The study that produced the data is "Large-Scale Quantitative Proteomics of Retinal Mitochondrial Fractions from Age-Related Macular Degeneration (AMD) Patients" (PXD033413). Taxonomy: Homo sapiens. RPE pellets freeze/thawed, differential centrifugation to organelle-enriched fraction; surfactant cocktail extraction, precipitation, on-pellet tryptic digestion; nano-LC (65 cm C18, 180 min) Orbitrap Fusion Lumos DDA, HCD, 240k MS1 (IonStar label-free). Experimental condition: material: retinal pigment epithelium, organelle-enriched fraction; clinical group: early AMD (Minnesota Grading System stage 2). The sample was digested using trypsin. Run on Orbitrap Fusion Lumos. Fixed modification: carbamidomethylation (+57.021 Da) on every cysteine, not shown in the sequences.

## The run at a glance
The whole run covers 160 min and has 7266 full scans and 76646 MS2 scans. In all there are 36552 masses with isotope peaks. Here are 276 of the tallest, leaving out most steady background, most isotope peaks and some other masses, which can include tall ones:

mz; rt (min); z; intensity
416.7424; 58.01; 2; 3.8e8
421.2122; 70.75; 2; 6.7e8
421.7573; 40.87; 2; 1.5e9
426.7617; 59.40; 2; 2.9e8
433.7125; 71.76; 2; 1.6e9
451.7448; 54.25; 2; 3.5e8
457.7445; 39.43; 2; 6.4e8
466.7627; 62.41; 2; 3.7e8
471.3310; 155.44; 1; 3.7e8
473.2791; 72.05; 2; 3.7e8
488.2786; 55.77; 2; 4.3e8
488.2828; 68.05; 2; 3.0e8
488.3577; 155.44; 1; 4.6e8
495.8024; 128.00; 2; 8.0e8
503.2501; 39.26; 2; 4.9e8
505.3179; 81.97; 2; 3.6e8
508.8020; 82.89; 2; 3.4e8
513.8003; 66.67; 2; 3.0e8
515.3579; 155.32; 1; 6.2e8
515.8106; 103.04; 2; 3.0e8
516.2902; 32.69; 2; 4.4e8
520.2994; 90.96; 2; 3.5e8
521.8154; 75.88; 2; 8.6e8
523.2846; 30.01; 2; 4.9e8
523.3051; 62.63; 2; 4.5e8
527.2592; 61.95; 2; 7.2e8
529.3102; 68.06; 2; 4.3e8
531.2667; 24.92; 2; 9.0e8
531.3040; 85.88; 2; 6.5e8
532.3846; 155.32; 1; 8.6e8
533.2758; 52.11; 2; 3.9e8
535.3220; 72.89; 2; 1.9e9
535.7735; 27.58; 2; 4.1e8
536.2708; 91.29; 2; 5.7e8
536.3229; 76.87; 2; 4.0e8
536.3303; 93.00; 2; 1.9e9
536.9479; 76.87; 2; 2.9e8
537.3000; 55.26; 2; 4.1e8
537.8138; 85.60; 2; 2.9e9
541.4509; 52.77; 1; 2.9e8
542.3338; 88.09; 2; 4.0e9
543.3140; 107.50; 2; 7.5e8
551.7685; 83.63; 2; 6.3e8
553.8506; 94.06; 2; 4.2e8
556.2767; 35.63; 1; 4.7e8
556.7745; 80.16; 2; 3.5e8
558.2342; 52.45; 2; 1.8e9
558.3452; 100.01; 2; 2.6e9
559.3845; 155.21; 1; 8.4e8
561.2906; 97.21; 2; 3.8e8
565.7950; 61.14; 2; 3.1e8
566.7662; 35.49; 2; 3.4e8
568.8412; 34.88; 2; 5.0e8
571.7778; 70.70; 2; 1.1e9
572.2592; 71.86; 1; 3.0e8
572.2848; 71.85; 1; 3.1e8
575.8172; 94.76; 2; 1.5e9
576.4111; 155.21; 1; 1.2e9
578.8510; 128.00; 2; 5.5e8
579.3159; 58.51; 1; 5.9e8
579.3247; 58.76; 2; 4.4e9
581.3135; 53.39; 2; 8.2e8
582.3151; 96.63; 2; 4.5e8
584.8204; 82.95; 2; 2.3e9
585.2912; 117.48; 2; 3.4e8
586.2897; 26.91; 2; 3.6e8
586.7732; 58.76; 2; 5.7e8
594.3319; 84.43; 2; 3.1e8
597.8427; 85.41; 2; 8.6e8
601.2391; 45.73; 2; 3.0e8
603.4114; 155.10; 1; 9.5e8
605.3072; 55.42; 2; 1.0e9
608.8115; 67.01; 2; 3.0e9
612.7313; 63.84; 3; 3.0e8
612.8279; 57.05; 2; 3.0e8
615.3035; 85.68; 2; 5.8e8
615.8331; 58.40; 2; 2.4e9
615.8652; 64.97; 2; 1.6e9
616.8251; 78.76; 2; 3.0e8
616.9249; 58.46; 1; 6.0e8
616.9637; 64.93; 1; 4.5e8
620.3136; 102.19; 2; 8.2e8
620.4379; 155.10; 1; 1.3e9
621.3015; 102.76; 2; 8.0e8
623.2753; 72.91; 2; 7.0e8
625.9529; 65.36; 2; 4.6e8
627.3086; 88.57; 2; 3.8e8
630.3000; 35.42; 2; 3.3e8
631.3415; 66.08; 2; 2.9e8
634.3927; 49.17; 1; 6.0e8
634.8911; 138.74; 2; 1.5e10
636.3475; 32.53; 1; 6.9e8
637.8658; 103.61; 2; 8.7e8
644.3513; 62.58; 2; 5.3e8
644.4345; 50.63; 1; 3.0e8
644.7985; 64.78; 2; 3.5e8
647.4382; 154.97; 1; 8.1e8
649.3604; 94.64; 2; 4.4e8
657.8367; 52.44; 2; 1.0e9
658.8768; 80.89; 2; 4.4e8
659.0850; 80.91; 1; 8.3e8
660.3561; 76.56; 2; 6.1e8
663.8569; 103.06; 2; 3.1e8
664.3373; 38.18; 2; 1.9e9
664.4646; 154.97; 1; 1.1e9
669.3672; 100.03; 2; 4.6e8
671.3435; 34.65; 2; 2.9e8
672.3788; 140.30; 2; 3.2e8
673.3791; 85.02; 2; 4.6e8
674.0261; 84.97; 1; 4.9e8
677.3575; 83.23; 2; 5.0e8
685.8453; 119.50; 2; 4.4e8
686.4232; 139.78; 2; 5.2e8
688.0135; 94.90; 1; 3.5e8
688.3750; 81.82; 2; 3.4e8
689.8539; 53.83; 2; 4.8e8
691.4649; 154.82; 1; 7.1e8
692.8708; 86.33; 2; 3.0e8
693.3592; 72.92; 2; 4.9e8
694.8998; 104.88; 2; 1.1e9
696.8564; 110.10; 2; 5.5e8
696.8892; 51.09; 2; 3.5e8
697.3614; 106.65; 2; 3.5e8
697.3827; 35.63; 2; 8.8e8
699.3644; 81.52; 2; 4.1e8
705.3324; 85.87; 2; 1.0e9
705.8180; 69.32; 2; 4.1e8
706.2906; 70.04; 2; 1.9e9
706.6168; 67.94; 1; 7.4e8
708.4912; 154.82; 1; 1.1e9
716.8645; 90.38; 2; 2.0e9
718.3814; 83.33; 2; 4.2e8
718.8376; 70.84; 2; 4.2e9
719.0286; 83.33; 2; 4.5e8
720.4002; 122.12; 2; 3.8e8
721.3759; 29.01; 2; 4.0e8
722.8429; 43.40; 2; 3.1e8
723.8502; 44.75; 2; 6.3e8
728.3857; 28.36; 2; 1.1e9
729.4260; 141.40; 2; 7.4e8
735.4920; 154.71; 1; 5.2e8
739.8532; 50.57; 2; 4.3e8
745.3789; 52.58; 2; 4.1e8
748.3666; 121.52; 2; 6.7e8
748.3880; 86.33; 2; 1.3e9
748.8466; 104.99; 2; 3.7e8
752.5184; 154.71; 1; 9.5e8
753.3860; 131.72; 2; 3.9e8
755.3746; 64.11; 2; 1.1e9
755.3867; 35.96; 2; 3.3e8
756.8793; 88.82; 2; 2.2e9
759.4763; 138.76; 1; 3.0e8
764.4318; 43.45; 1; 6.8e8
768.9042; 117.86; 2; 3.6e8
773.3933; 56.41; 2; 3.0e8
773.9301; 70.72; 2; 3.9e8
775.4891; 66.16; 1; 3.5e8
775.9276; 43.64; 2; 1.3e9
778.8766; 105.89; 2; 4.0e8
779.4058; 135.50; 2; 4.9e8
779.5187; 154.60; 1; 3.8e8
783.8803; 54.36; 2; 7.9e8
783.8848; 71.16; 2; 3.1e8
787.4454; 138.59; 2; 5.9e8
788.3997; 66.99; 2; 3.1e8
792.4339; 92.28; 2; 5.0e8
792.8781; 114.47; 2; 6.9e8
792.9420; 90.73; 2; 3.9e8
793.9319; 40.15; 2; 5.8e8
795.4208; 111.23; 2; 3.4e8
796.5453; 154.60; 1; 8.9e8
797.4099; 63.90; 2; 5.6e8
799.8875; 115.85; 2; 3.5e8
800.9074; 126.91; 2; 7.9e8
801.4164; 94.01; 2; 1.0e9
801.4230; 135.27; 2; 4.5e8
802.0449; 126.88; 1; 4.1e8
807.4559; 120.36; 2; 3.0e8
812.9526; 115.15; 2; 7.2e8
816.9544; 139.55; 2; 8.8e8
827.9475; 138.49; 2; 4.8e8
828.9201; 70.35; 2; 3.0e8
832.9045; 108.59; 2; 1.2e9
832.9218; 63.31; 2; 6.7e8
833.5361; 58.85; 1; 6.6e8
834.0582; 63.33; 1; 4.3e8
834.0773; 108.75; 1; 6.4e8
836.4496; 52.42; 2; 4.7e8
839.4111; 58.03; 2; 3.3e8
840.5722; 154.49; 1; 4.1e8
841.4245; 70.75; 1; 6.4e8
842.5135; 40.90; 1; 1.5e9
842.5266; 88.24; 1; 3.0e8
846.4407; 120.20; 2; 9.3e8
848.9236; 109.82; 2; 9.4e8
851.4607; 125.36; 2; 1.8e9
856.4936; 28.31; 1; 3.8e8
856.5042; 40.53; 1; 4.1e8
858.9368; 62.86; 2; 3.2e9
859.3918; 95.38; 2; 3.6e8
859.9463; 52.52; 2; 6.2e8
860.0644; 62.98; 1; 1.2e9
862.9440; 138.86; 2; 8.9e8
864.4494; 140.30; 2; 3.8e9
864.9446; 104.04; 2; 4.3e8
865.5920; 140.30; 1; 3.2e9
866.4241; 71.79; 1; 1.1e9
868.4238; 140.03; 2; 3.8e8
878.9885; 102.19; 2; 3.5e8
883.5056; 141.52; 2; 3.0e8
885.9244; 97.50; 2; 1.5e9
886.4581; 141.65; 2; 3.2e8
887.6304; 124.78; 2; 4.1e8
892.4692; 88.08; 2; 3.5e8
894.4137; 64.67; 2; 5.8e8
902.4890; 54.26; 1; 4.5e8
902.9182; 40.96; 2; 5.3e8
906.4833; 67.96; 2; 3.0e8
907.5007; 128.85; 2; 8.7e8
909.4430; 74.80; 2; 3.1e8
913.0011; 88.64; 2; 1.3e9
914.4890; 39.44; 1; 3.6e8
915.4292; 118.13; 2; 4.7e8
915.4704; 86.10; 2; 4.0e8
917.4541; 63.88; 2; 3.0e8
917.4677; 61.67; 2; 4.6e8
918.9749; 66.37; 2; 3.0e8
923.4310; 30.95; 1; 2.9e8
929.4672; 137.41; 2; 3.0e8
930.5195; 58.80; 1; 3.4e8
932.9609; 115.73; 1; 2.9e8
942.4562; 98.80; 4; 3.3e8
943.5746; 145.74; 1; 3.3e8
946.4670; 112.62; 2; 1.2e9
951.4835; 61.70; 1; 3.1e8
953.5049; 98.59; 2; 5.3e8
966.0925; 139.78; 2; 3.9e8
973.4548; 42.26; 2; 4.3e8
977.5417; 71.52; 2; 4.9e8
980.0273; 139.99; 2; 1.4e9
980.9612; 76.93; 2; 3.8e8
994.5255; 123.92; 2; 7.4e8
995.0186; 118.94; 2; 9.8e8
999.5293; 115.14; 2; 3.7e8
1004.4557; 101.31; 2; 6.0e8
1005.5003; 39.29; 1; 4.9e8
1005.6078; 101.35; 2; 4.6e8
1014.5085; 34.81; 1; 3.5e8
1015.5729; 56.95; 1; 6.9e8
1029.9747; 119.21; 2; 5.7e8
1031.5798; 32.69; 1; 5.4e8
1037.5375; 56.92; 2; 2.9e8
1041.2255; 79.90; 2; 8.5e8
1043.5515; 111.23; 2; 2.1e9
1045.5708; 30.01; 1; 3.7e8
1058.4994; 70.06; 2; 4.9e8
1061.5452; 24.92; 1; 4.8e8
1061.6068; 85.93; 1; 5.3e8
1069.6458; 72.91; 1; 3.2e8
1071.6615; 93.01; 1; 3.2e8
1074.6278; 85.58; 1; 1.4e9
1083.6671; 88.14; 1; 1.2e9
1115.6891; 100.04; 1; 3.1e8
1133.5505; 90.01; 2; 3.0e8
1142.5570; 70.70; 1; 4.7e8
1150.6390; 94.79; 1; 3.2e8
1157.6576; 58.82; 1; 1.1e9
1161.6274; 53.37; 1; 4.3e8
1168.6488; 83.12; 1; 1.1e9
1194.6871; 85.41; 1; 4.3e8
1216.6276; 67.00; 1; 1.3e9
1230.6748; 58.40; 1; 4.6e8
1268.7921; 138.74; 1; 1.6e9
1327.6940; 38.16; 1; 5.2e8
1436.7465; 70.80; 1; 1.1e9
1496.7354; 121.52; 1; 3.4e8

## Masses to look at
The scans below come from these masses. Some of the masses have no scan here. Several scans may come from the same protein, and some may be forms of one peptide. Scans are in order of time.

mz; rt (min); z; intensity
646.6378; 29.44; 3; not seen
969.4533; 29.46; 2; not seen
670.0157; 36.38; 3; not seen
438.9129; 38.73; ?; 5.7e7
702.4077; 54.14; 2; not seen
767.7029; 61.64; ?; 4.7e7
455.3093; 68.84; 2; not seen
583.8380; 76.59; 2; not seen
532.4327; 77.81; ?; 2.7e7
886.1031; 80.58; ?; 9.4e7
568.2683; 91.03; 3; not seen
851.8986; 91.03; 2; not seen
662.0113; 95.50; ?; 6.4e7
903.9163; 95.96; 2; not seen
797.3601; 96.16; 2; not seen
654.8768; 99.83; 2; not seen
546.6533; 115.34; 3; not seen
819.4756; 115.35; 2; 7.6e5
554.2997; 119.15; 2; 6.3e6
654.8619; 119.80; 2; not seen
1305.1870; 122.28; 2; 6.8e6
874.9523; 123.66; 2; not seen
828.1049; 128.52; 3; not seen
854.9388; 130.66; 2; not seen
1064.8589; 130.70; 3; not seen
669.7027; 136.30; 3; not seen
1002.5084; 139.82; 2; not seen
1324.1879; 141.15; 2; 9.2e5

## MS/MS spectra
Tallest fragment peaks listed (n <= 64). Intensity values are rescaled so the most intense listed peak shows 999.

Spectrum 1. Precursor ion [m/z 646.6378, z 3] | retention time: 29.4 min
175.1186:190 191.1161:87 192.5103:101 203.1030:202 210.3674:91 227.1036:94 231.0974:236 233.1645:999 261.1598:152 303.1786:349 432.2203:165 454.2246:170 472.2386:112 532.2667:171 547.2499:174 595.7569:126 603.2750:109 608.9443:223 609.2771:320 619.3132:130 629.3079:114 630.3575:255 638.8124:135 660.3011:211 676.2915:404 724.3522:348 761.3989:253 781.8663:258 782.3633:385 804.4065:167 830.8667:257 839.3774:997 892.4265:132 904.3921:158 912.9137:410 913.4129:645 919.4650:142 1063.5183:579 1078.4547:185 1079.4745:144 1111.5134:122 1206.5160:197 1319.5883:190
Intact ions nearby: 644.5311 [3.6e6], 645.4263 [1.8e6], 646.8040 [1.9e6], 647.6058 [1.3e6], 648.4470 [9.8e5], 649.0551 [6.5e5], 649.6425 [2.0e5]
Assignment: LFDDKLQNCKEDEQR
Probability correct: 99%
Source protein: Oxysterol-binding protein-related protein 9 (OSBPL9, Q96SU4)
Annotation: 233.1645 = a2, 839.3774 = y13²⁺, 913.4129 = y14²⁺ iso1, 912.9137 = y14²⁺, 676.2915 = y5, 782.3633 = y12²⁺ iso1, 303.1786 = y2, 724.3522 = y11²⁺, 609.2771 = y14³⁺ iso1, 781.8663 = y12²⁺, 830.8667 = y13-NH3²⁺, 608.9443 = y14³⁺, 660.3011 = y10²⁺, 1206.5160 = y9, 1319.5883 = y10, 175.1186 = y1, 1078.4547 = y8, 547.2499 = y4, 432.2203 = y3, 904.3921 = y14-NH3²⁺, 261.1598 = b2, 619.3132 = b5, 472.2386 = int. DDKL

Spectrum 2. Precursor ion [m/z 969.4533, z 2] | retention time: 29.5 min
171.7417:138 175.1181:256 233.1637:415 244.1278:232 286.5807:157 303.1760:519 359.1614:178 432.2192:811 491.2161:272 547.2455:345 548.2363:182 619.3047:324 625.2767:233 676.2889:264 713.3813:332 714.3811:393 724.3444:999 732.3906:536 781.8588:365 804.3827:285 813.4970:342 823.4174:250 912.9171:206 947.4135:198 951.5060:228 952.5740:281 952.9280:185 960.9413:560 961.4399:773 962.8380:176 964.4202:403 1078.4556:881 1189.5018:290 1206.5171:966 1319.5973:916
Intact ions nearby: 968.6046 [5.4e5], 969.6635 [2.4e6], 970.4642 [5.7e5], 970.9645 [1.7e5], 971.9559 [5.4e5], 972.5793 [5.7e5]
Same neutral mass as scan 1, at another charge and at about the same time. Shared peaks include scan 1's y4, y5, y8, y9, y10, y11²⁺, y12²⁺ and y14²⁺.
Assignment: LFDDKLQNCKEDEQR
Probability correct: 99%
Source protein: Oxysterol-binding protein-related protein 9 (OSBPL9, Q96SU4)
Annotation: 724.3444 = y11²⁺, 1206.5171 = y9, 1319.5973 = y10, 1078.4556 = y8, 432.2192 = y3, 961.4399 = precursor-NH3²⁺ iso1, 960.9413 = precursor-NH3²⁺, 732.3906 = b6, 303.1760 = y2, 233.1637 = a2, 964.4202 = y7, 714.3811 = b6-H2O, 781.8588 = y12²⁺, 547.2455 = y4, 619.3047 = b5, 1189.5018 = y9-NH3, 804.3827 = y6, 491.2161 = b4, 676.2889 = y5, 175.1181 = y1, 244.1278 = int. DK, 912.9171 = y14²⁺

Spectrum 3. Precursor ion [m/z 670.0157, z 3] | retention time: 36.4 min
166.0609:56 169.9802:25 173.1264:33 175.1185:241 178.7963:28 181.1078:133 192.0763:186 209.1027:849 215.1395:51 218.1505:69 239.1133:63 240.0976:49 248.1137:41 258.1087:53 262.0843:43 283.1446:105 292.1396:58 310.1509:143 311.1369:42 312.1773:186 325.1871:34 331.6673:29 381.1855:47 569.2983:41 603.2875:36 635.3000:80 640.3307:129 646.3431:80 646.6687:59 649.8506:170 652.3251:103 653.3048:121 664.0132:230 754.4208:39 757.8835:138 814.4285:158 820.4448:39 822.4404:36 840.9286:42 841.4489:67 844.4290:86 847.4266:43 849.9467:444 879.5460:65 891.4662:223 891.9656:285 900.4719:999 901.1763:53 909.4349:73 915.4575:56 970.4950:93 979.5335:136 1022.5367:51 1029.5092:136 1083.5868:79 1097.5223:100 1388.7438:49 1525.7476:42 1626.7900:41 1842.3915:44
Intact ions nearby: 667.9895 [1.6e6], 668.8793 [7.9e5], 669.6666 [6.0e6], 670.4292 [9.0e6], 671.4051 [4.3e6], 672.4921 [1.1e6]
Assignment: AHTALSEYRPILSQEHR
Probability correct: 99%
Source protein: G-protein coupled receptor 157 (GPR157, Q5UAW9)
Annotation: 900.4719 = y15²⁺, 209.1027 = b2, 849.9467 = y14²⁺, 891.9656 = y15-NH3²⁺, 175.1185 = y1, 664.0132 = precursor-H2O³⁺, 891.4662 = y15-H2O²⁺, 312.1773 = y2, 649.8506 = y10²⁺, 814.4285 = y13²⁺, 310.1509 = b3, 757.8835 = y12²⁺, 979.5335 = y8, 1029.5092 = b9, 181.1078 = a2, 239.1133 = int. HT, 292.1396 = b3-H2O, 258.1087 = int. QE, 240.0976 = int. QE-H2O, 381.1855 = b4

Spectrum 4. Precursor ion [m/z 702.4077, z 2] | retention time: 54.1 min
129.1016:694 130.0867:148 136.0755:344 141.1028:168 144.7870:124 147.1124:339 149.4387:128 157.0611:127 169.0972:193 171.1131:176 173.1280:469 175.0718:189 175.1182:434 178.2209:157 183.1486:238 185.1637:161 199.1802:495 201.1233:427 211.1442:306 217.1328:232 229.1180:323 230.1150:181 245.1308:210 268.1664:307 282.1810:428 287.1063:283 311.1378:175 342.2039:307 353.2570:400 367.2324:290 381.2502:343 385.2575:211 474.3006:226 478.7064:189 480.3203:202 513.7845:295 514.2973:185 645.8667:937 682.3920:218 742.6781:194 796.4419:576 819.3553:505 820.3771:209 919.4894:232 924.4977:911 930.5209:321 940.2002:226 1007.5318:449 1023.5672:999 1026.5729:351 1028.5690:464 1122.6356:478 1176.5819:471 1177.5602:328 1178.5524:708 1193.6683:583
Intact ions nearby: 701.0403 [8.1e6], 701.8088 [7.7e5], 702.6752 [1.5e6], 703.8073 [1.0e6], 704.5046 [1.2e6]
Assignment: LPAVVQNAHSLVR
Probability correct: 99%
Source protein: L-fucose kinase (FCSK, Q8N0W3)
Annotation: 1023.5672 = y9, 645.8667 = y12²⁺, 924.4977 = y8, 1193.6683 = y11, 796.4419 = y7, 1122.6356 = y10, 175.1182 = y1, 282.1810 = b3, 353.2570 = a4, 381.2502 = b4, 930.5209 = b9, 268.1664 = int. PAV, 211.1442 = b2, 367.2324 = int. PAVV, 183.1486 = a2, 474.3006 = y4, 682.3920 = y6, 480.3203 = b5

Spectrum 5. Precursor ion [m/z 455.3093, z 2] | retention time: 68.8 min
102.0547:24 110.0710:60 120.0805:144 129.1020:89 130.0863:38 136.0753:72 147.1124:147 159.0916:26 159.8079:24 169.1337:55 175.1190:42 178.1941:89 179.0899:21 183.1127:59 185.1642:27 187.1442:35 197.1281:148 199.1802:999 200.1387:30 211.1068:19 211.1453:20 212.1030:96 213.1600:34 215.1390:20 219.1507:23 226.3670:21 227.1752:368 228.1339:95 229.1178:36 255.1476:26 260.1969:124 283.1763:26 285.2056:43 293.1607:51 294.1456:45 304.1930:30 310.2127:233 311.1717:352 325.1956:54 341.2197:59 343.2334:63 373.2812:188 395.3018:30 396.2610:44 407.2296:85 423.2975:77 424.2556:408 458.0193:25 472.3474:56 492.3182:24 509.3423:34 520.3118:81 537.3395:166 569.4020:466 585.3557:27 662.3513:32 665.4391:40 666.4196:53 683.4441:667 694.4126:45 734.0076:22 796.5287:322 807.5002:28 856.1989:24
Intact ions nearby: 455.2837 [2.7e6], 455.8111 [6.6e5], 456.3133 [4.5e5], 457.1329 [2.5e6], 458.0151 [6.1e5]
Assignment: ILNPVIIK
Probability correct: 99%
Source protein: Lactosylceramide alpha-2,3-sialyltransferase (ST3GAL5, Q9UNP4)
Annotation: 199.1802 = a2, 683.4441 = y6, 569.4020 = y5, 424.2556 = int. LNPV, 227.1752 = b2, 311.1717 = int. NPV, 796.5287 = y7, 310.2127 = int. PVI, 373.2812 = y3, 537.3395 = b5, 197.1281 = int. PV, 147.1124 = y1, 260.1969 = y2, 212.1030 = int. NP, 228.1339 = int. LN, 129.1020 = y1-H2O, 520.3118 = b5-NH3, 423.2975 = int. PVII, 341.2197 = b3, 472.3474 = y4, 169.1337 = int. PV-CO, 666.4196 = y6-NH3, 285.2056 = y5²⁺, 130.0863 = y1-NH3, 509.3423 = a5, 213.1600 = int. VI, 200.1387 = int. LN-CO, 185.1642 = int. VI-CO

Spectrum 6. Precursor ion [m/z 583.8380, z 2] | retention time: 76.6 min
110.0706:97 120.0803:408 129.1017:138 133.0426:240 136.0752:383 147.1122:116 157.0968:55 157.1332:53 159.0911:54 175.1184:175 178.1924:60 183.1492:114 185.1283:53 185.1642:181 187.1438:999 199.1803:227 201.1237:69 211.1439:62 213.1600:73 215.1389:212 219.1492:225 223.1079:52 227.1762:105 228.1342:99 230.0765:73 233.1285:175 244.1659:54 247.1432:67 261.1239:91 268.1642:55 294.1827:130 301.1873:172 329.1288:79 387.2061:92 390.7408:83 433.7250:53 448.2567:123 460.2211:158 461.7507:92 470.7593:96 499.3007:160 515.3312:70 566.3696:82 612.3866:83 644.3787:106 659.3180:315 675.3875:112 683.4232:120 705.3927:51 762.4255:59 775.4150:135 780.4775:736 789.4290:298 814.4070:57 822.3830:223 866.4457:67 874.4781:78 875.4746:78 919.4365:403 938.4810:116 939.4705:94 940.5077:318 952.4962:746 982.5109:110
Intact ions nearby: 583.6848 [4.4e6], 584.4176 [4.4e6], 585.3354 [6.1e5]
Assignment: LICPAILNPR
Probability correct: 99%
Source protein: Ras GTPase-activating protein 1 (RASA1, P20936)
Annotation: 780.4775 = y7, 940.5077 = y8, 133.0426 = Imm-C(cam), 199.1803 = a2, 175.1184 = y1, 499.3007 = y4, 683.4232 = y6, 227.1762 = b2, 470.7593 = y8²⁺, 387.2061 = b3, 390.7408 = y7²⁺, 612.3866 = y5, 329.1288 = int. CPA
Likely also present: TLYNNLFGPK/2 at m/z 583.81, with 147.1122 = y1, 215.1389 = b2, 244.1659 = y2, 301.1873 = y3, 448.2567 = y4, 675.3875 = y6, 789.4290 = y7, 866.4457 = b7, 952.4962 = y8

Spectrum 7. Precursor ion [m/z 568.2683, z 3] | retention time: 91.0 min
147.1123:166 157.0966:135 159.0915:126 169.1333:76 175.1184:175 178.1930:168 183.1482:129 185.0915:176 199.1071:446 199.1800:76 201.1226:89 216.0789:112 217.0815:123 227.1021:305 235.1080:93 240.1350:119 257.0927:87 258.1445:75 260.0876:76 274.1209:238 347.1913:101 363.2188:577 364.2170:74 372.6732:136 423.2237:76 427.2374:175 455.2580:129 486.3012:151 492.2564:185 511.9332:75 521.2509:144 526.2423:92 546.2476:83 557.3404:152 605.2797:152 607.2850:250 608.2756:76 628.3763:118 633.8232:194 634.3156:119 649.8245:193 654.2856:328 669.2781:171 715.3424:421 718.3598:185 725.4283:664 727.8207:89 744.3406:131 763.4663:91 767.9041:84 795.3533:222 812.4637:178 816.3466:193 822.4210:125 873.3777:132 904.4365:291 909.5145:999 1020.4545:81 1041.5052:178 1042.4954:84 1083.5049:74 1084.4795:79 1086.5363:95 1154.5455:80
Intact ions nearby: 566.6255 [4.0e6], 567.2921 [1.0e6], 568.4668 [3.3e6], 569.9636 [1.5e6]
Assignment: LCMGSLHWLEEAEK
Probability correct: 99%
Source protein: Tetratricopeptide repeat protein 7B (TTC7B, Q86TV6)
Annotation: 715.3424 = y12²⁺, 904.4365 = y7, 274.1209 = b2, 795.3533 = y13²⁺, 649.8245 = y11²⁺, 718.3598 = y6, 1041.5052 = y8, 147.1123 = y1, 605.2797 = y5, 521.2509 = y8²⁺, 159.0915 = Imm-W, 347.1913 = y3, 258.1445 = y2-H2O

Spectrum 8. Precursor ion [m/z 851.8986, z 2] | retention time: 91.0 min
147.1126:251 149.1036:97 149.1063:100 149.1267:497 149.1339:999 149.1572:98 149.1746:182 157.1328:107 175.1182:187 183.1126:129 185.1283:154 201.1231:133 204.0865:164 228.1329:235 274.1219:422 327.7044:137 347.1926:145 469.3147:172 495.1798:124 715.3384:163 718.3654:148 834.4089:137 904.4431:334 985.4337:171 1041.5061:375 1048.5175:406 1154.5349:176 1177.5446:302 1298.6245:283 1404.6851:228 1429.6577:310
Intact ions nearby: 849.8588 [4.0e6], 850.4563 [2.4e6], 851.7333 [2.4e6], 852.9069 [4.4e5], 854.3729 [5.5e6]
The same neutral mass as scan 7, in a different charge state and at about the same time. Recurring here: that scan's b2, y1, y3, y6, y7, y8 and y12²⁺.
Assignment: LCMGSLHWLEEAEK
Probability correct: 99%
Source protein: Tetratricopeptide repeat protein 7B (TTC7B, Q86TV6)
Annotation: 274.1219 = b2, 1041.5061 = y8, 904.4431 = y7, 1429.6577 = y12, 1298.6245 = y11, 147.1126 = y1, 985.4337 = b8, 715.3384 = y12²⁺, 718.3654 = y6, 347.1926 = y3

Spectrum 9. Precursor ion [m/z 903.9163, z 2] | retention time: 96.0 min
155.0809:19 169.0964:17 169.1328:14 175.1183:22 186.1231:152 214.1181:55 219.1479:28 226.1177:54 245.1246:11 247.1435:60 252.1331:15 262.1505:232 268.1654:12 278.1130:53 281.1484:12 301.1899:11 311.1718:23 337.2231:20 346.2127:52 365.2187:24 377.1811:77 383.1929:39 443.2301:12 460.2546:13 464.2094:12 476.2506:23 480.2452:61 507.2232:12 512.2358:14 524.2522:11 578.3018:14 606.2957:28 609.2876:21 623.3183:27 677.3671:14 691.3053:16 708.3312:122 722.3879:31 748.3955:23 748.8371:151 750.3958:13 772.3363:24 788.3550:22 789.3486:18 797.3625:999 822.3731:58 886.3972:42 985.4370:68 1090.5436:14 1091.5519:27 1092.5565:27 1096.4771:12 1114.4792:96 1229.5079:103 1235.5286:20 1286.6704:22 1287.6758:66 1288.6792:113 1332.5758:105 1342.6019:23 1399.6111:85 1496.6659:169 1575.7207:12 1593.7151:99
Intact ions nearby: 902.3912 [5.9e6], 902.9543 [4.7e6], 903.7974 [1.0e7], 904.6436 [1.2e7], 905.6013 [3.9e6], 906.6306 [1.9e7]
Assignment: NVPPGLDEYNPFSDSR
Probability correct: 99%
Source protein: Secretory carrier-associated membrane protein 1 (SCAMP1, O15126)
Annotation: 797.3625 = y14²⁺, 262.1505 = y2, 1496.6659 = y13, 186.1231 = a2, 748.8371 = y13²⁺, 708.3312 = y6, 1229.5079 = y10, 1593.7151 = y14, 1114.4792 = y9, 1399.6111 = y12, 377.1811 = y3, 985.4370 = y8, 480.2452 = int. PPGLD, 822.3731 = y7, 214.1181 = b2, 278.1130 = int. YN, 383.1929 = int. PGLD, 365.2187 = int. PPGL, 311.1718 = b3, 1342.6019 = y11, 175.1183 = y1, 788.3550 = y14-H2O²⁺, 609.2876 = int. PPGLDE, 155.0809 = int. PG, 691.3053 = y6-NH3, 252.1331 = int. PPG, 512.2358 = int. PGLDE, 1096.4771 = y9-H2O, 268.1654 = int. PGL, 464.2094 = y4, 1575.7207 = y14-H2O, 245.1246 = y2-NH3

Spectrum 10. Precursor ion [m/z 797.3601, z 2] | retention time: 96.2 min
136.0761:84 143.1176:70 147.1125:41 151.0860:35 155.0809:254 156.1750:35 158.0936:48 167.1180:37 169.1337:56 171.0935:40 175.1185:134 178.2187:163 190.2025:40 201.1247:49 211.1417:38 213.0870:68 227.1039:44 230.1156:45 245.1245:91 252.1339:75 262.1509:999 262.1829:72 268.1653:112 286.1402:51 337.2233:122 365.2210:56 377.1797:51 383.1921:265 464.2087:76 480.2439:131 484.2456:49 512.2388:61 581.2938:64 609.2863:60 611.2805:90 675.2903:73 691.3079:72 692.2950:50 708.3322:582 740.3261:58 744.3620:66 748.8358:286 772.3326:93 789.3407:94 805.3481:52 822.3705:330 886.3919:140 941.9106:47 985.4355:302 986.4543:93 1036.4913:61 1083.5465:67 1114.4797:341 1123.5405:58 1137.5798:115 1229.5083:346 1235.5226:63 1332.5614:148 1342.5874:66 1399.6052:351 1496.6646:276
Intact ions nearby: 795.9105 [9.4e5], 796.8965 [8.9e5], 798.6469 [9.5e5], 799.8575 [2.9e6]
Relative to scan 9, the neutral mass is about 213.11 Da lighter. Recurring here: that scan's y7, y8, y9, y10, y11, y12, y13 and y13²⁺.
Assignment: PPGLDEYNPFSDSR
Probability correct: 99%
Source protein: Secretory carrier-associated membrane protein 1 (SCAMP1, O15126)
Annotation: 262.1509 = y2, 708.3322 = y6, 1399.6052 = y12, 1229.5083 = y10, 1114.4797 = y9, 822.3705 = y7, 985.4355 = y8, 748.8358 = y13²⁺, 1496.6646 = y13, 383.1921 = int. PGLD, 155.0809 = int. PG, 1332.5614 = b12, 886.3919 = b8, 175.1185 = y1, 480.2439 = b5, 337.2233 = a4, 268.1653 = int. PGL, 245.1245 = y2-NH3, 611.2805 = y5, 136.0761 = Imm-Y, 464.2087 = y4, 252.1339 = b3, 691.3079 = y6-NH3, 1342.5874 = y11, 581.2938 = a6, 609.2863 = b6, 740.3261 = y13-NH3²⁺, 365.2210 = b4, 805.3481 = y7-NH3, 286.1402 = int. GLD, 377.1797 = y3, 158.0936 = y1-NH3, 167.1180 = a2

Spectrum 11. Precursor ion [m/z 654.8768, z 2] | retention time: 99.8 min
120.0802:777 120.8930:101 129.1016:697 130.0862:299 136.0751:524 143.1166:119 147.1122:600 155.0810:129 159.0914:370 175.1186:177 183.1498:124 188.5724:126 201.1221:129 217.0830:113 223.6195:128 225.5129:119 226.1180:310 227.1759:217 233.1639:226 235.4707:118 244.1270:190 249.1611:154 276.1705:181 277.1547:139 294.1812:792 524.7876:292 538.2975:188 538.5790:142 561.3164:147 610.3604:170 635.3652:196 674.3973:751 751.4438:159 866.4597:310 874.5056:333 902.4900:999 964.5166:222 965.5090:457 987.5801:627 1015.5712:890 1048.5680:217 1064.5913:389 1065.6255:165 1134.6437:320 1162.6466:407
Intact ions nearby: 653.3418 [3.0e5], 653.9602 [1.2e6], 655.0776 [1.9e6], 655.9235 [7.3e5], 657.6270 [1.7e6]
Assignment: RQLYLPMLFK
Probability correct: 99%
Source protein: Exportin-1 (XPO1, O14980)
Annotation: 902.4900 = b7, 1015.5712 = b8, 294.1812 = y2, 120.0802 = Imm-F, 674.3973 = b5, 129.1016 = y1-H2O, 987.5801 = a8, 147.1122 = y1, 136.0751 = Imm-Y, 1162.6466 = b9, 1134.6437 = a9, 130.0862 = y1-NH3, 635.3652 = y5, 538.2975 = y4, 276.1705 = y2-H2O, 561.3164 = b4, 277.1547 = y2-NH3

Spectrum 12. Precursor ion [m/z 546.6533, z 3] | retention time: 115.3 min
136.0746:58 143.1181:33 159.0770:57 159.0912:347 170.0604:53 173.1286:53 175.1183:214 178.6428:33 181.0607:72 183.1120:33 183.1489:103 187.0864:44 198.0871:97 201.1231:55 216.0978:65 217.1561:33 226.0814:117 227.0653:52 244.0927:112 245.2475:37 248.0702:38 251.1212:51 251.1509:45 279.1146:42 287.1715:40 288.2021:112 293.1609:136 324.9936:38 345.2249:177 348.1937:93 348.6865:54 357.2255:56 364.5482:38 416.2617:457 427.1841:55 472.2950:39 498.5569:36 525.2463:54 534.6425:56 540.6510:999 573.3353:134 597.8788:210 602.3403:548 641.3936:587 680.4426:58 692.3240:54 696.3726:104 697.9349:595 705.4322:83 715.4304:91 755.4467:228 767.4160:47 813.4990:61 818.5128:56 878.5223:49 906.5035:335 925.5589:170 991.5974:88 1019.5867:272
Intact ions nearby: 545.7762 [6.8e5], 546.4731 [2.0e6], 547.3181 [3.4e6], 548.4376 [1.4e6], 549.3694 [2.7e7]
Assignment: QDLSLRPLIWAAVR
Probability correct: 99%
Source protein: L-fucose kinase (FCSK, Q8N0W3)
Annotation: 540.6510 = precursor-H2O³⁺, 697.9349 = y12²⁺, 641.3936 = y11²⁺, 602.3403 = y5, 416.2617 = y4, 159.0912 = Imm-W, 906.5035 = b8-NH3, 1019.5867 = b9-NH3, 755.4467 = y13²⁺, 175.1183 = y1, 597.8788 = y10²⁺, 345.2249 = y3, 925.5589 = y8, 293.1609 = y5-NH3²⁺, 226.0814 = b2-H2O, 244.0927 = b2, 696.3726 = b6-NH3, 348.1937 = b6-H2O²⁺, 715.4304 = y6, 216.0978 = a2, 357.2255 = int. SLR, 427.1841 = b4-NH3, 201.1231 = int. LS, 348.6865 = b6-NH3²⁺, 173.1286 = int. LS-CO, 227.0653 = b2-NH3, 183.1120 = int. LS-H2O

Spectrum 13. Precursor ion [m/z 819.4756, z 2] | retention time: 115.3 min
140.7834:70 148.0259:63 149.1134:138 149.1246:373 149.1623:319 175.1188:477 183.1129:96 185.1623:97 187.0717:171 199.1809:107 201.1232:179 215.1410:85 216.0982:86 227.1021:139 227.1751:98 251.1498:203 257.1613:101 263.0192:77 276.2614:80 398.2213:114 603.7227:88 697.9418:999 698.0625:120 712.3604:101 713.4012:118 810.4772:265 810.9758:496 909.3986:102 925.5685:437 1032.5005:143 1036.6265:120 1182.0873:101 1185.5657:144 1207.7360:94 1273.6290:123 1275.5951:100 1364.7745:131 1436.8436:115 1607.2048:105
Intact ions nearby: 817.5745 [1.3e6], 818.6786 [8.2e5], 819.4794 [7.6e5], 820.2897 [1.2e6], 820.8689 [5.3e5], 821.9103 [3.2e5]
The same neutral mass as scan 12, in a different charge state and at about the same time. The peaks in common include scan 12's y1, y8 and y12²⁺.
Assignment: QDLSLRPLIWAAVR
Probability correct: 90%
Source protein: L-fucose kinase (FCSK, Q8N0W3)
Annotation: 697.9418 = y12²⁺, 810.9758 = precursor-NH3²⁺, 175.1188 = y1, 925.5685 = y8, 810.4772 = precursor-H2O²⁺, 201.1232 = int. LS, 1364.7745 = b12, 1036.6265 = b9, 713.4012 = b6, 199.1809 = int. LI-CO, 257.1613 = y2-NH3, 227.1751 = int. LI, 183.1129 = int. LS-H2O, 216.0982 = a2

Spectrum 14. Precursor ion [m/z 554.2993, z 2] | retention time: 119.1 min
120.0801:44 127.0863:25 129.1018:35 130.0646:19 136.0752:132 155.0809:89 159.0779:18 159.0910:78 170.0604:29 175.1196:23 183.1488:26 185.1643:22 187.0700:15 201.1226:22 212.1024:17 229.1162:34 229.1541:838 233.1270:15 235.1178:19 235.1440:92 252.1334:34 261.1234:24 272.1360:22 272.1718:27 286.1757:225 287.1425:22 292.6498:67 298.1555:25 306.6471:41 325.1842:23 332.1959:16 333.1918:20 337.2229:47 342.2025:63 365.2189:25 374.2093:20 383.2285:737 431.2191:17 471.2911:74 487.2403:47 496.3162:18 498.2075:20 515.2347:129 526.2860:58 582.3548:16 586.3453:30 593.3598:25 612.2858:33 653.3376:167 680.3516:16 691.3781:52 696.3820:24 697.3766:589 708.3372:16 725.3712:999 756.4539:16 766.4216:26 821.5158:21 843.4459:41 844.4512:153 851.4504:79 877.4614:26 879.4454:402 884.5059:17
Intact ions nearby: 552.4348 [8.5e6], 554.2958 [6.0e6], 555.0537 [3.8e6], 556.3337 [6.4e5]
Assignment: DRGWPLPGPL
Probability correct: 99%
Source protein: Lipase maturation factor 1 (LMF1, Q96S06)
Annotation: 725.3712 = b6, 229.1541 = y2, 383.2285 = y4, 697.3766 = a6, 879.4454 = b8, 286.1757 = y3, 515.2347 = b4, 155.0809 = int. PG, 851.4504 = a8, 159.0910 = Imm-W, 487.2403 = a4, 306.6471 = b5²⁺, 252.1334 = int. PGP, 612.2858 = b5, 593.3598 = y6, 127.0863 = int. PG-CO, 365.2189 = y4-H2O, 272.1360 = b2, 498.2075 = b4-NH3, 496.3162 = y5, 431.2191 = b8-H2O²⁺

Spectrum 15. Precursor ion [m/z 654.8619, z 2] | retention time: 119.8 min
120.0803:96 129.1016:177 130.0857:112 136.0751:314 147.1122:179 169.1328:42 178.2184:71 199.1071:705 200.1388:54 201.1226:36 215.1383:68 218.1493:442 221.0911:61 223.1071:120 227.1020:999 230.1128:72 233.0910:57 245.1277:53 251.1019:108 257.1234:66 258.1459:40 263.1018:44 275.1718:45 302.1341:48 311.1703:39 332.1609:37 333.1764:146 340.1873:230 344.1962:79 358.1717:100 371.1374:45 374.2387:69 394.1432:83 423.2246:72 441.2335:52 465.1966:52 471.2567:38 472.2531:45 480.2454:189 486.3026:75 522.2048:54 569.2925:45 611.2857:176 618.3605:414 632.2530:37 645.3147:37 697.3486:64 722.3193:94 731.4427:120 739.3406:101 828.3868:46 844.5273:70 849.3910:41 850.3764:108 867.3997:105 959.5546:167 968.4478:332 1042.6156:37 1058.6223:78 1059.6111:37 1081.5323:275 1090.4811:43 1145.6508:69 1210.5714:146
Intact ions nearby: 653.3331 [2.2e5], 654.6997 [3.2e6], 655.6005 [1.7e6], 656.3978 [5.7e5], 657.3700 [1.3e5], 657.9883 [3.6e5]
Assignment: YSVDLLPFVQK
Probability correct: 99%
Source protein: Lactosylceramide alpha-2,3-sialyltransferase (ST3GAL5, Q9UNP4)
Annotation: 618.3605 = y5, 136.0751 = Imm-Y, 147.1122 = y1, 129.1016 = y1-H2O, 959.5546 = y8, 731.4427 = y6, 223.1071 = a2, 130.0857 = y1-NH3, 251.1019 = b2, 120.0803 = Imm-F, 344.1962 = int. PFV, 1058.6223 = y9, 844.5273 = y7, 374.2387 = y3, 1145.6508 = y10, 233.0910 = b2-H2O, 465.1966 = b4, 302.1341 = int. SVD, 275.1718 = y2, 472.2531 = int. PFVQ, 258.1459 = y2-NH3, 332.1609 = b3-H2O

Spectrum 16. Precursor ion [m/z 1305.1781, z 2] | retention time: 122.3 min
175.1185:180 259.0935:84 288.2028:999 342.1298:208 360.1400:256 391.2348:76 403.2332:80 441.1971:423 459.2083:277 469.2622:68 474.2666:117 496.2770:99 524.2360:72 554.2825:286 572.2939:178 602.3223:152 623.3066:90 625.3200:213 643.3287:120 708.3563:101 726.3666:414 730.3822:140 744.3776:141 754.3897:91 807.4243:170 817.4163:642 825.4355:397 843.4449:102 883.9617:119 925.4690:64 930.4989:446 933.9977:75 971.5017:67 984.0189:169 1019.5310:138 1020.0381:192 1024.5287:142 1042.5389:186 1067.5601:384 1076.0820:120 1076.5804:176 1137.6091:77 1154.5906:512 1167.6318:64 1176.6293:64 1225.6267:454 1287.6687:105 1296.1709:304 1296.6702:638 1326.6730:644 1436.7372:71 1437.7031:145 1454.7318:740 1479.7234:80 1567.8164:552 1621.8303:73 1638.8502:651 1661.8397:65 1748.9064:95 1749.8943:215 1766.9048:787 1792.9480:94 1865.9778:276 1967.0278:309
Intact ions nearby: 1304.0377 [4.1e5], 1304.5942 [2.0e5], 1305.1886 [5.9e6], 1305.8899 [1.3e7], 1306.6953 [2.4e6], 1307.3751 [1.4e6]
Assignment: EETVLATVQALQTASHLSQQADLR
Probability correct: 99%
Source protein: Dolichyl-diphosphooligosaccharide--protein glycosyltransferase subunit 2 (RPN2, P04844)
Annotation: 288.2028 = y2, 1766.9048 = y16, 1454.7318 = y13, 1638.8502 = y15, 1326.6730 = y12, 817.4163 = y7, 1296.6702 = precursor-NH3²⁺, 1567.8164 = y14, 1154.5906 = y10, 1225.6267 = y11, 930.4989 = y8, 441.1971 = b4-H2O, 726.3666 = b7-H2O, 825.4355 = b8-H2O, 1067.5601 = y9, 1967.0278 = y18, 1296.1709 = precursor-H2O²⁺, 554.2825 = b5-H2O, 459.2083 = b4, 1865.9778 = y17, 360.1400 = b3, 1749.8943 = y16-NH3, 625.3200 = b6-H2O, 342.1298 = b3-H2O, 1020.0381 = y19²⁺ iso1, 1042.5389 = b10, 175.1185 = y1, 572.2939 = b5, 1076.5804 = y20²⁺ iso1, 984.0189 = y18²⁺, 602.3223 = y5, 1437.7031 = y13-NH3, 1024.5287 = b10-H2O, 744.3776 = b7, 730.3822 = y6, 1019.5310 = y19²⁺, 1076.0820 = y20²⁺, 643.3287 = b6, 883.9617 = y16²⁺, 474.2666 = y4, 843.4449 = b8, 1748.9064 = y16-H2O, 1792.9480 = b17, 259.0935 = b2, 403.2332 = y3, 1137.6091 = b11-H2O, 1621.8303 = y15-NH3, 971.5017 = b9, 1661.8397 = b16-H2O, 1167.6318 = y22-NH3²⁺

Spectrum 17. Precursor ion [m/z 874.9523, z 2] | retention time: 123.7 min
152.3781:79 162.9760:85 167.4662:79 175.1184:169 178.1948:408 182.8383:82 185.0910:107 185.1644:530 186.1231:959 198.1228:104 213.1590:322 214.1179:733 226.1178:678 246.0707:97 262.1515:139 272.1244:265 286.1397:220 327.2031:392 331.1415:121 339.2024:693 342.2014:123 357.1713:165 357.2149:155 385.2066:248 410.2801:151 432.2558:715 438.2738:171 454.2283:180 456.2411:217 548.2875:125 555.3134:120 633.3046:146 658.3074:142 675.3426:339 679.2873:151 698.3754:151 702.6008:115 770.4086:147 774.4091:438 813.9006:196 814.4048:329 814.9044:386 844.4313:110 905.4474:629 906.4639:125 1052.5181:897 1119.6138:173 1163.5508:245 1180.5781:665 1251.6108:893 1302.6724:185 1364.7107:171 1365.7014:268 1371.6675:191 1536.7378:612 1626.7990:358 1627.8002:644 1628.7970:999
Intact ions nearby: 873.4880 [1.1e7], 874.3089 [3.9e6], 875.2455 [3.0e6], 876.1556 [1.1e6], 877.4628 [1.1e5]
Assignment: IVGDLAQFMVQN[Deamidated]GLSR
Probability correct: 99%
Source protein: Pyruvate carboxylase, mitochondrial (PC, P11498)
Annotation: 1052.5181 = y9, 1251.6108 = y11, 432.2558 = y4, 1180.5781 = y10, 905.4474 = y8, 1536.7378 = y14, 185.1644 = a2, 774.4091 = y7, 675.3426 = y6, 213.1590 = b2, 272.1244 = int. VGD, 385.2066 = b4, 1163.5508 = y10-NH3, 286.1397 = int. GDL, 1364.7107 = y12, 175.1184 = y1, 357.2149 = a4, 658.3074 = y6-NH3, 262.1515 = y2

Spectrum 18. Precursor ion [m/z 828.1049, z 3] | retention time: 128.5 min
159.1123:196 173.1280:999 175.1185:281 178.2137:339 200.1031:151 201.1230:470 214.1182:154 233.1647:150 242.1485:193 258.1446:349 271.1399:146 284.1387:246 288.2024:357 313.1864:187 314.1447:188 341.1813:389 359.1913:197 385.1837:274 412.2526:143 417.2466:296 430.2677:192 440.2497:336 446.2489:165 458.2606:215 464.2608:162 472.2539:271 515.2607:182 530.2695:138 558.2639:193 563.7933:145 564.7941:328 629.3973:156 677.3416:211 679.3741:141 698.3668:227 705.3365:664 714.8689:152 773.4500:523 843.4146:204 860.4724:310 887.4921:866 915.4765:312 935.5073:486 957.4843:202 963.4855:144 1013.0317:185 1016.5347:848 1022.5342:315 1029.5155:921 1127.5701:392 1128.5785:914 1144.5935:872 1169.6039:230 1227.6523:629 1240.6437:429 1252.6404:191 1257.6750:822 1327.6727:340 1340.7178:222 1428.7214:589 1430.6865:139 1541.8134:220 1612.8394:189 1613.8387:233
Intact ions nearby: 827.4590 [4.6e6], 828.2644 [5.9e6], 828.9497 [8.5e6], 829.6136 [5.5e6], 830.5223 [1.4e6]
Assignment: SLTGVVNAQALTSAFSPHTKPWIG
Probability correct: 98%
Source protein: D-3-phosphoglycerate dehydrogenase (PHGDH, O43175)
Annotation: 173.1280 = a2, 1428.7214 = y13, 935.5073 = y8, 201.1230 = b2, 1240.6437 = y11, 341.1813 = b4-H2O, 258.1446 = int. TGV, 1327.6727 = y12, 440.2497 = b5-H2O, 1022.5342 = y9, 385.1837 = int. NAQA, 472.2539 = y4, 1613.8387 = y15 iso1, 1169.6039 = y10, 1541.8134 = y14, 458.2606 = b5, 359.1913 = b4, 430.2677 = a5, 1612.8394 = y15, 314.1447 = int. NAQ, 313.1864 = int. VVN, 1013.0317 = y19²⁺, 464.2608 = int. PHTK, 714.8689 = y13²⁺, 271.1399 = int. AQA, 963.4855 = y18²⁺

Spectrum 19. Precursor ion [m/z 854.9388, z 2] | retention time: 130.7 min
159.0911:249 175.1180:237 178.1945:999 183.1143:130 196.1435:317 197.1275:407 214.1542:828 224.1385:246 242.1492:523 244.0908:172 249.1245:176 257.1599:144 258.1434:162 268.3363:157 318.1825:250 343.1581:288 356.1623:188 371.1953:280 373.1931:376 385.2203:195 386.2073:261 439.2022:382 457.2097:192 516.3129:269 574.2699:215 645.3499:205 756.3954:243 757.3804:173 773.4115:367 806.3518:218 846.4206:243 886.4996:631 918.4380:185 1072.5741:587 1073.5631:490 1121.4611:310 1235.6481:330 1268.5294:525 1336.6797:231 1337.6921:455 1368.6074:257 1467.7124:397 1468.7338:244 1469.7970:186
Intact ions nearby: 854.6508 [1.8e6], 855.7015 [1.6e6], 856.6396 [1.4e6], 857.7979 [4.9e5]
Assignment: QLMTYWLQELQQK
Probability correct: 99%
Source protein: TBC1 domain family member 2B (TBC1D2B, Q9UPU7)
Annotation: 214.1542 = a2, 886.4996 = y7, 1072.5741 = y8, 242.1492 = b2, 1467.7124 = y11, 373.1931 = b3, 773.4115 = y6, 1235.6481 = y9, 516.3129 = y4, 386.2073 = y3-NH3, 159.0911 = Imm-W, 224.1385 = b2-H2O, 756.3954 = y6-NH3, 846.4206 = precursor-NH3²⁺, 1336.6797 = y10, 806.3518 = b6-NH3, 645.3499 = y5, 385.2203 = y3-H2O, 457.2097 = b4-NH3, 356.1623 = b3-NH3, 918.4380 = b7-H2O, 258.1434 = y2-NH3, 257.1599 = y2-H2O

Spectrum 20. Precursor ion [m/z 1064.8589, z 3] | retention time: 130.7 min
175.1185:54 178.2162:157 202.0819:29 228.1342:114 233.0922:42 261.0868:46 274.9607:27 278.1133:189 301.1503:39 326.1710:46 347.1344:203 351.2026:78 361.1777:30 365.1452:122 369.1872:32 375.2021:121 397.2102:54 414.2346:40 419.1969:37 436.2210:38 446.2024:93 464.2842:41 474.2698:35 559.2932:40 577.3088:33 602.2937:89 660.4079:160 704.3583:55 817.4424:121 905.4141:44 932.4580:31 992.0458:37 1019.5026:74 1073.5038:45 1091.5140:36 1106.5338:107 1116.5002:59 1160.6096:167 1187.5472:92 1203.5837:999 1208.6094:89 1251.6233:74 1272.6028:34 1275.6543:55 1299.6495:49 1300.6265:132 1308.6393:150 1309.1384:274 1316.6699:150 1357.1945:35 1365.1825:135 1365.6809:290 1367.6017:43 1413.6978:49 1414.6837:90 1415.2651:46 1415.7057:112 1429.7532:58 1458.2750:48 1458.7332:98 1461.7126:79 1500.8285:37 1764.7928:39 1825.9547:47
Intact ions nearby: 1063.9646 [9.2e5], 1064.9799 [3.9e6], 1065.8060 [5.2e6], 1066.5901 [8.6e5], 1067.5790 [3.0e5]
Assignment: YNSVLNSCCLRPDLAILPSSDLTEIGER
Probability correct: 99%
Source protein: ATP-binding cassette sub-family C member 5 (ABCC5, O15440)
Annotation: 1203.5837 = y11, 1365.6809 = y24²⁺ iso1, 1309.1384 = y23²⁺ iso1, 347.1344 = b3-H2O, 278.1133 = b2, 1316.6699 = y12, 1308.6393 = y23²⁺, 1365.1825 = y24²⁺, 365.1452 = b3, 817.4424 = y7, 1106.5338 = y10, 446.2024 = b4-H2O, 602.2937 = y11²⁺, 1251.6233 = y22²⁺, 1019.5026 = y9, 1429.7532 = y13, 704.3583 = y6, 175.1185 = y1, 397.2102 = int. PDLA, 1299.6495 = y12-NH3, 1825.9547 = y17, 261.0868 = b2-NH3, 326.1710 = int. PDL, 414.2346 = int. NSVL, 559.2932 = b5-H2O, 301.1503 = int. NSV, 474.2698 = y4, 369.1872 = int. RPD, 932.4580 = y8, 202.0819 = int. NS
Likely also present: VQFMYGEDPSNAMPVIFGK/2 at m/z 1065.50, with 228.1342 = b2, 351.2026 = y3, 375.2021 = b3, 464.2842 = y4, 660.4079 = y6, 1160.6096 = y11, 1461.7126 = y14

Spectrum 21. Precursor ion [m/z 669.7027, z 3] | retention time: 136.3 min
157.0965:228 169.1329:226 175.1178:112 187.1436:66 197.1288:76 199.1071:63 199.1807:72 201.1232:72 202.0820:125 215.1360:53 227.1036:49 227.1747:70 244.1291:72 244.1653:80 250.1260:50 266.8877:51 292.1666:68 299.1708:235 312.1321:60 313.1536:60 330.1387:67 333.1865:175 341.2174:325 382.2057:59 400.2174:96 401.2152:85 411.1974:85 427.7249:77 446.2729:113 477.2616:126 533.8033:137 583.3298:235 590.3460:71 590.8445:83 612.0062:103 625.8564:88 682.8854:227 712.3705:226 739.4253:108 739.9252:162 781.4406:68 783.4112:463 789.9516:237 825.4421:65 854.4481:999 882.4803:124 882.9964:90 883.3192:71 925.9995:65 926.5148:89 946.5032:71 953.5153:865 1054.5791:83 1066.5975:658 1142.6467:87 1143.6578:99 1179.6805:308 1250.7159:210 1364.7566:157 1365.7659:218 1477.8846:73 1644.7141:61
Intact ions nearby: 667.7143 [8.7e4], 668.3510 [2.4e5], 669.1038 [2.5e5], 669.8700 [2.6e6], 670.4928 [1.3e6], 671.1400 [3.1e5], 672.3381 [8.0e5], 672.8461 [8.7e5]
Assignment: VGSGGATLNALLVAAEHLSAR
Probability correct: 99%
Source protein: L-fucose kinase (FCSK, Q8N0W3)
Annotation: 854.4481 = y8, 953.5153 = y9, 1066.5975 = y10, 783.4112 = y7, 1179.6805 = y11, 789.9516 = y15²⁺, 299.1708 = int. LNA, 583.3298 = y5, 157.0965 = b2, 682.8854 = y13²⁺, 712.3705 = y6, 1365.7659 = y13 iso1, 1250.7159 = y12, 333.1865 = y3, 739.9252 = y14²⁺ iso1, 1364.7566 = y13, 533.8033 = y10²⁺, 477.2616 = y9²⁺, 202.0820 = int. GSG, 882.4803 = y18²⁺, 446.2729 = y4, 175.1178 = y1, 739.4253 = y14²⁺, 400.2174 = int. ATLN, 625.8564 = y12²⁺, 411.1974 = b6-H2O, 1054.5791 = b12, 590.8445 = y11²⁺ iso1, 427.7249 = y8²⁺, 197.1288 = int. TL-H2O, 201.1232 = int. LS, 244.1291 = b3, 199.1807 = int. LL-CO, 590.3460 = y11²⁺, 227.1747 = int. LL, 781.4406 = y15-NH3²⁺, 292.1666 = y5²⁺, 187.1436 = int. TL-CO, 925.9995 = y19²⁺, 215.1360 = int. TL

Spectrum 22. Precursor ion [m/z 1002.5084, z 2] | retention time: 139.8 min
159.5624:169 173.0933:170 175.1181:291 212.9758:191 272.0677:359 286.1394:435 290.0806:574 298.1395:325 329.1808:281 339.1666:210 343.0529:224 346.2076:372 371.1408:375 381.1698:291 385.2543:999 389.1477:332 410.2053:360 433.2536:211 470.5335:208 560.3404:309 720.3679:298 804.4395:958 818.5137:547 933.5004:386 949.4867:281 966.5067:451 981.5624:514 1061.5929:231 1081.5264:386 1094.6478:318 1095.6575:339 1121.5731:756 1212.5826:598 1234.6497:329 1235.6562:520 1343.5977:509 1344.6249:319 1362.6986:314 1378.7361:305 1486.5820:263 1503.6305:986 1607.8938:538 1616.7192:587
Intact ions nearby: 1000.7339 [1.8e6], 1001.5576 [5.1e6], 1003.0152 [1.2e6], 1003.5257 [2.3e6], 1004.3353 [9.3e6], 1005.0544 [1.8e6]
Assignment: VGELNEQLGMLMETIQAK
Probability correct: 90%
Source protein: TBC1 domain family member 2B (TBC1D2B, Q9UPU7)
Annotation: 1121.5731 = y10, 286.1394 = b3, 933.5004 = y8, 346.2076 = y3, 1234.6497 = y11, 1362.6986 = y12, 560.3404 = y5, 329.1808 = y3-NH3

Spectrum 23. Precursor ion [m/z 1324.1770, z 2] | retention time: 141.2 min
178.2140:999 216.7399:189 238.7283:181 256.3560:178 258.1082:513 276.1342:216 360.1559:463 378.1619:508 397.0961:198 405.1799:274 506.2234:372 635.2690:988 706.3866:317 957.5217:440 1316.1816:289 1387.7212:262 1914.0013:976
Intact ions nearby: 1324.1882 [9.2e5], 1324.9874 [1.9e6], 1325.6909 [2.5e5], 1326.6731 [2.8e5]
Assignment: [Acetyl]-TSFQEVPLQTSNFAHVIFQNVAK
Probability correct: 90%
Source protein: Tax1-binding protein 1 (TAX1BP1, Q86VP1)
Annotation: 635.2690 = b5, 1914.0013 = y17, 258.1082 = int. QE, 378.1619 = b3, 360.1559 = b3-H2O, 957.5217 = y17²⁺, 506.2234 = b4, 706.3866 = y6, 1387.7212 = y12, 276.1342 = int. FQ

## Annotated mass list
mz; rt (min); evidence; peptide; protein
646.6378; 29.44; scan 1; LFDDKLQNCKEDEQR; OSBPL9
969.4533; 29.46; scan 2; LFDDKLQNCKEDEQR; OSBPL9
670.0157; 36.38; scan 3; AHTALSEYRPILSQEHR; GPR157
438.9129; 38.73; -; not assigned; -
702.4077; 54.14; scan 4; LPAVVQNAHSLVR; FCSK
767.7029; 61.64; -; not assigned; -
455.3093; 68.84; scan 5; ILNPVIIK; ST3GAL5
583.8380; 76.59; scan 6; LICPAILNPR; RASA1
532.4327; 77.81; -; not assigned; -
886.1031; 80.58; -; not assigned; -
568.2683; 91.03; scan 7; LCMGSLHWLEEAEK; TTC7B
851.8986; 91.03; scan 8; LCMGSLHWLEEAEK; TTC7B
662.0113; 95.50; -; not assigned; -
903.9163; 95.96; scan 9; NVPPGLDEYNPFSDSR; SCAMP1
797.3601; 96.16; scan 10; PPGLDEYNPFSDSR; SCAMP1
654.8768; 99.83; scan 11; RQLYLPMLFK; XPO1
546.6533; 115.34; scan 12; QDLSLRPLIWAAVR; FCSK
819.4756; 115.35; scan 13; QDLSLRPLIWAAVR; FCSK
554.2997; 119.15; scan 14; DRGWPLPGPL; LMF1
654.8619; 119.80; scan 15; YSVDLLPFVQK; ST3GAL5
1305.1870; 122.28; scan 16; EETVLATVQALQTASHLSQQADLR; RPN2
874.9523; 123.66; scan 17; IVGDLAQFMVQN[Deamidated]GLSR; PC
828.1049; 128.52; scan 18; SLTGVVNAQALTSAFSPHTKPWIG; PHGDH
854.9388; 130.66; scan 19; QLMTYWLQELQQK; TBC1D2B
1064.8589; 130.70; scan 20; YNSVLNSCCLRPDLAILPSSDLTEIGER; ABCC5
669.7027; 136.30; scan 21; VGSGGATLNALLVAAEHLSAR; FCSK
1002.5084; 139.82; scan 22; VGELNEQLGMLMETIQAK; TBC1D2B
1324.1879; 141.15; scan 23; [Acetyl]-TSFQEVPLQTSNFAHVIFQNVAK; TAX1BP1

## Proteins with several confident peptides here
- Scans 4, 12, 13 and 21: 3 peptides of L-fucose kinase (FCSK, Q8N0W3). These scans cover residues 54-74, 566-579 and 953-965 of its 1084 residues.
- Scans 5 and 15: 2 peptides of Lactosylceramide alpha-2,3-sialyltransferase (ST3GAL5, Q9UNP4). These scans cover residues 137-147 and 308-315 of its 418 residues.
- Scans 9 and 10: 2 peptides of Secretory carrier-associated membrane protein 1 (SCAMP1, O15126). These scans cover residues 29-44 of its 338 residues.
- Scans 19 and 22: 2 peptides of TBC1 domain family member 2B (TBC1D2B, Q9UPU7). These scans cover residues 125-137 and 433-450 of its 963 residues.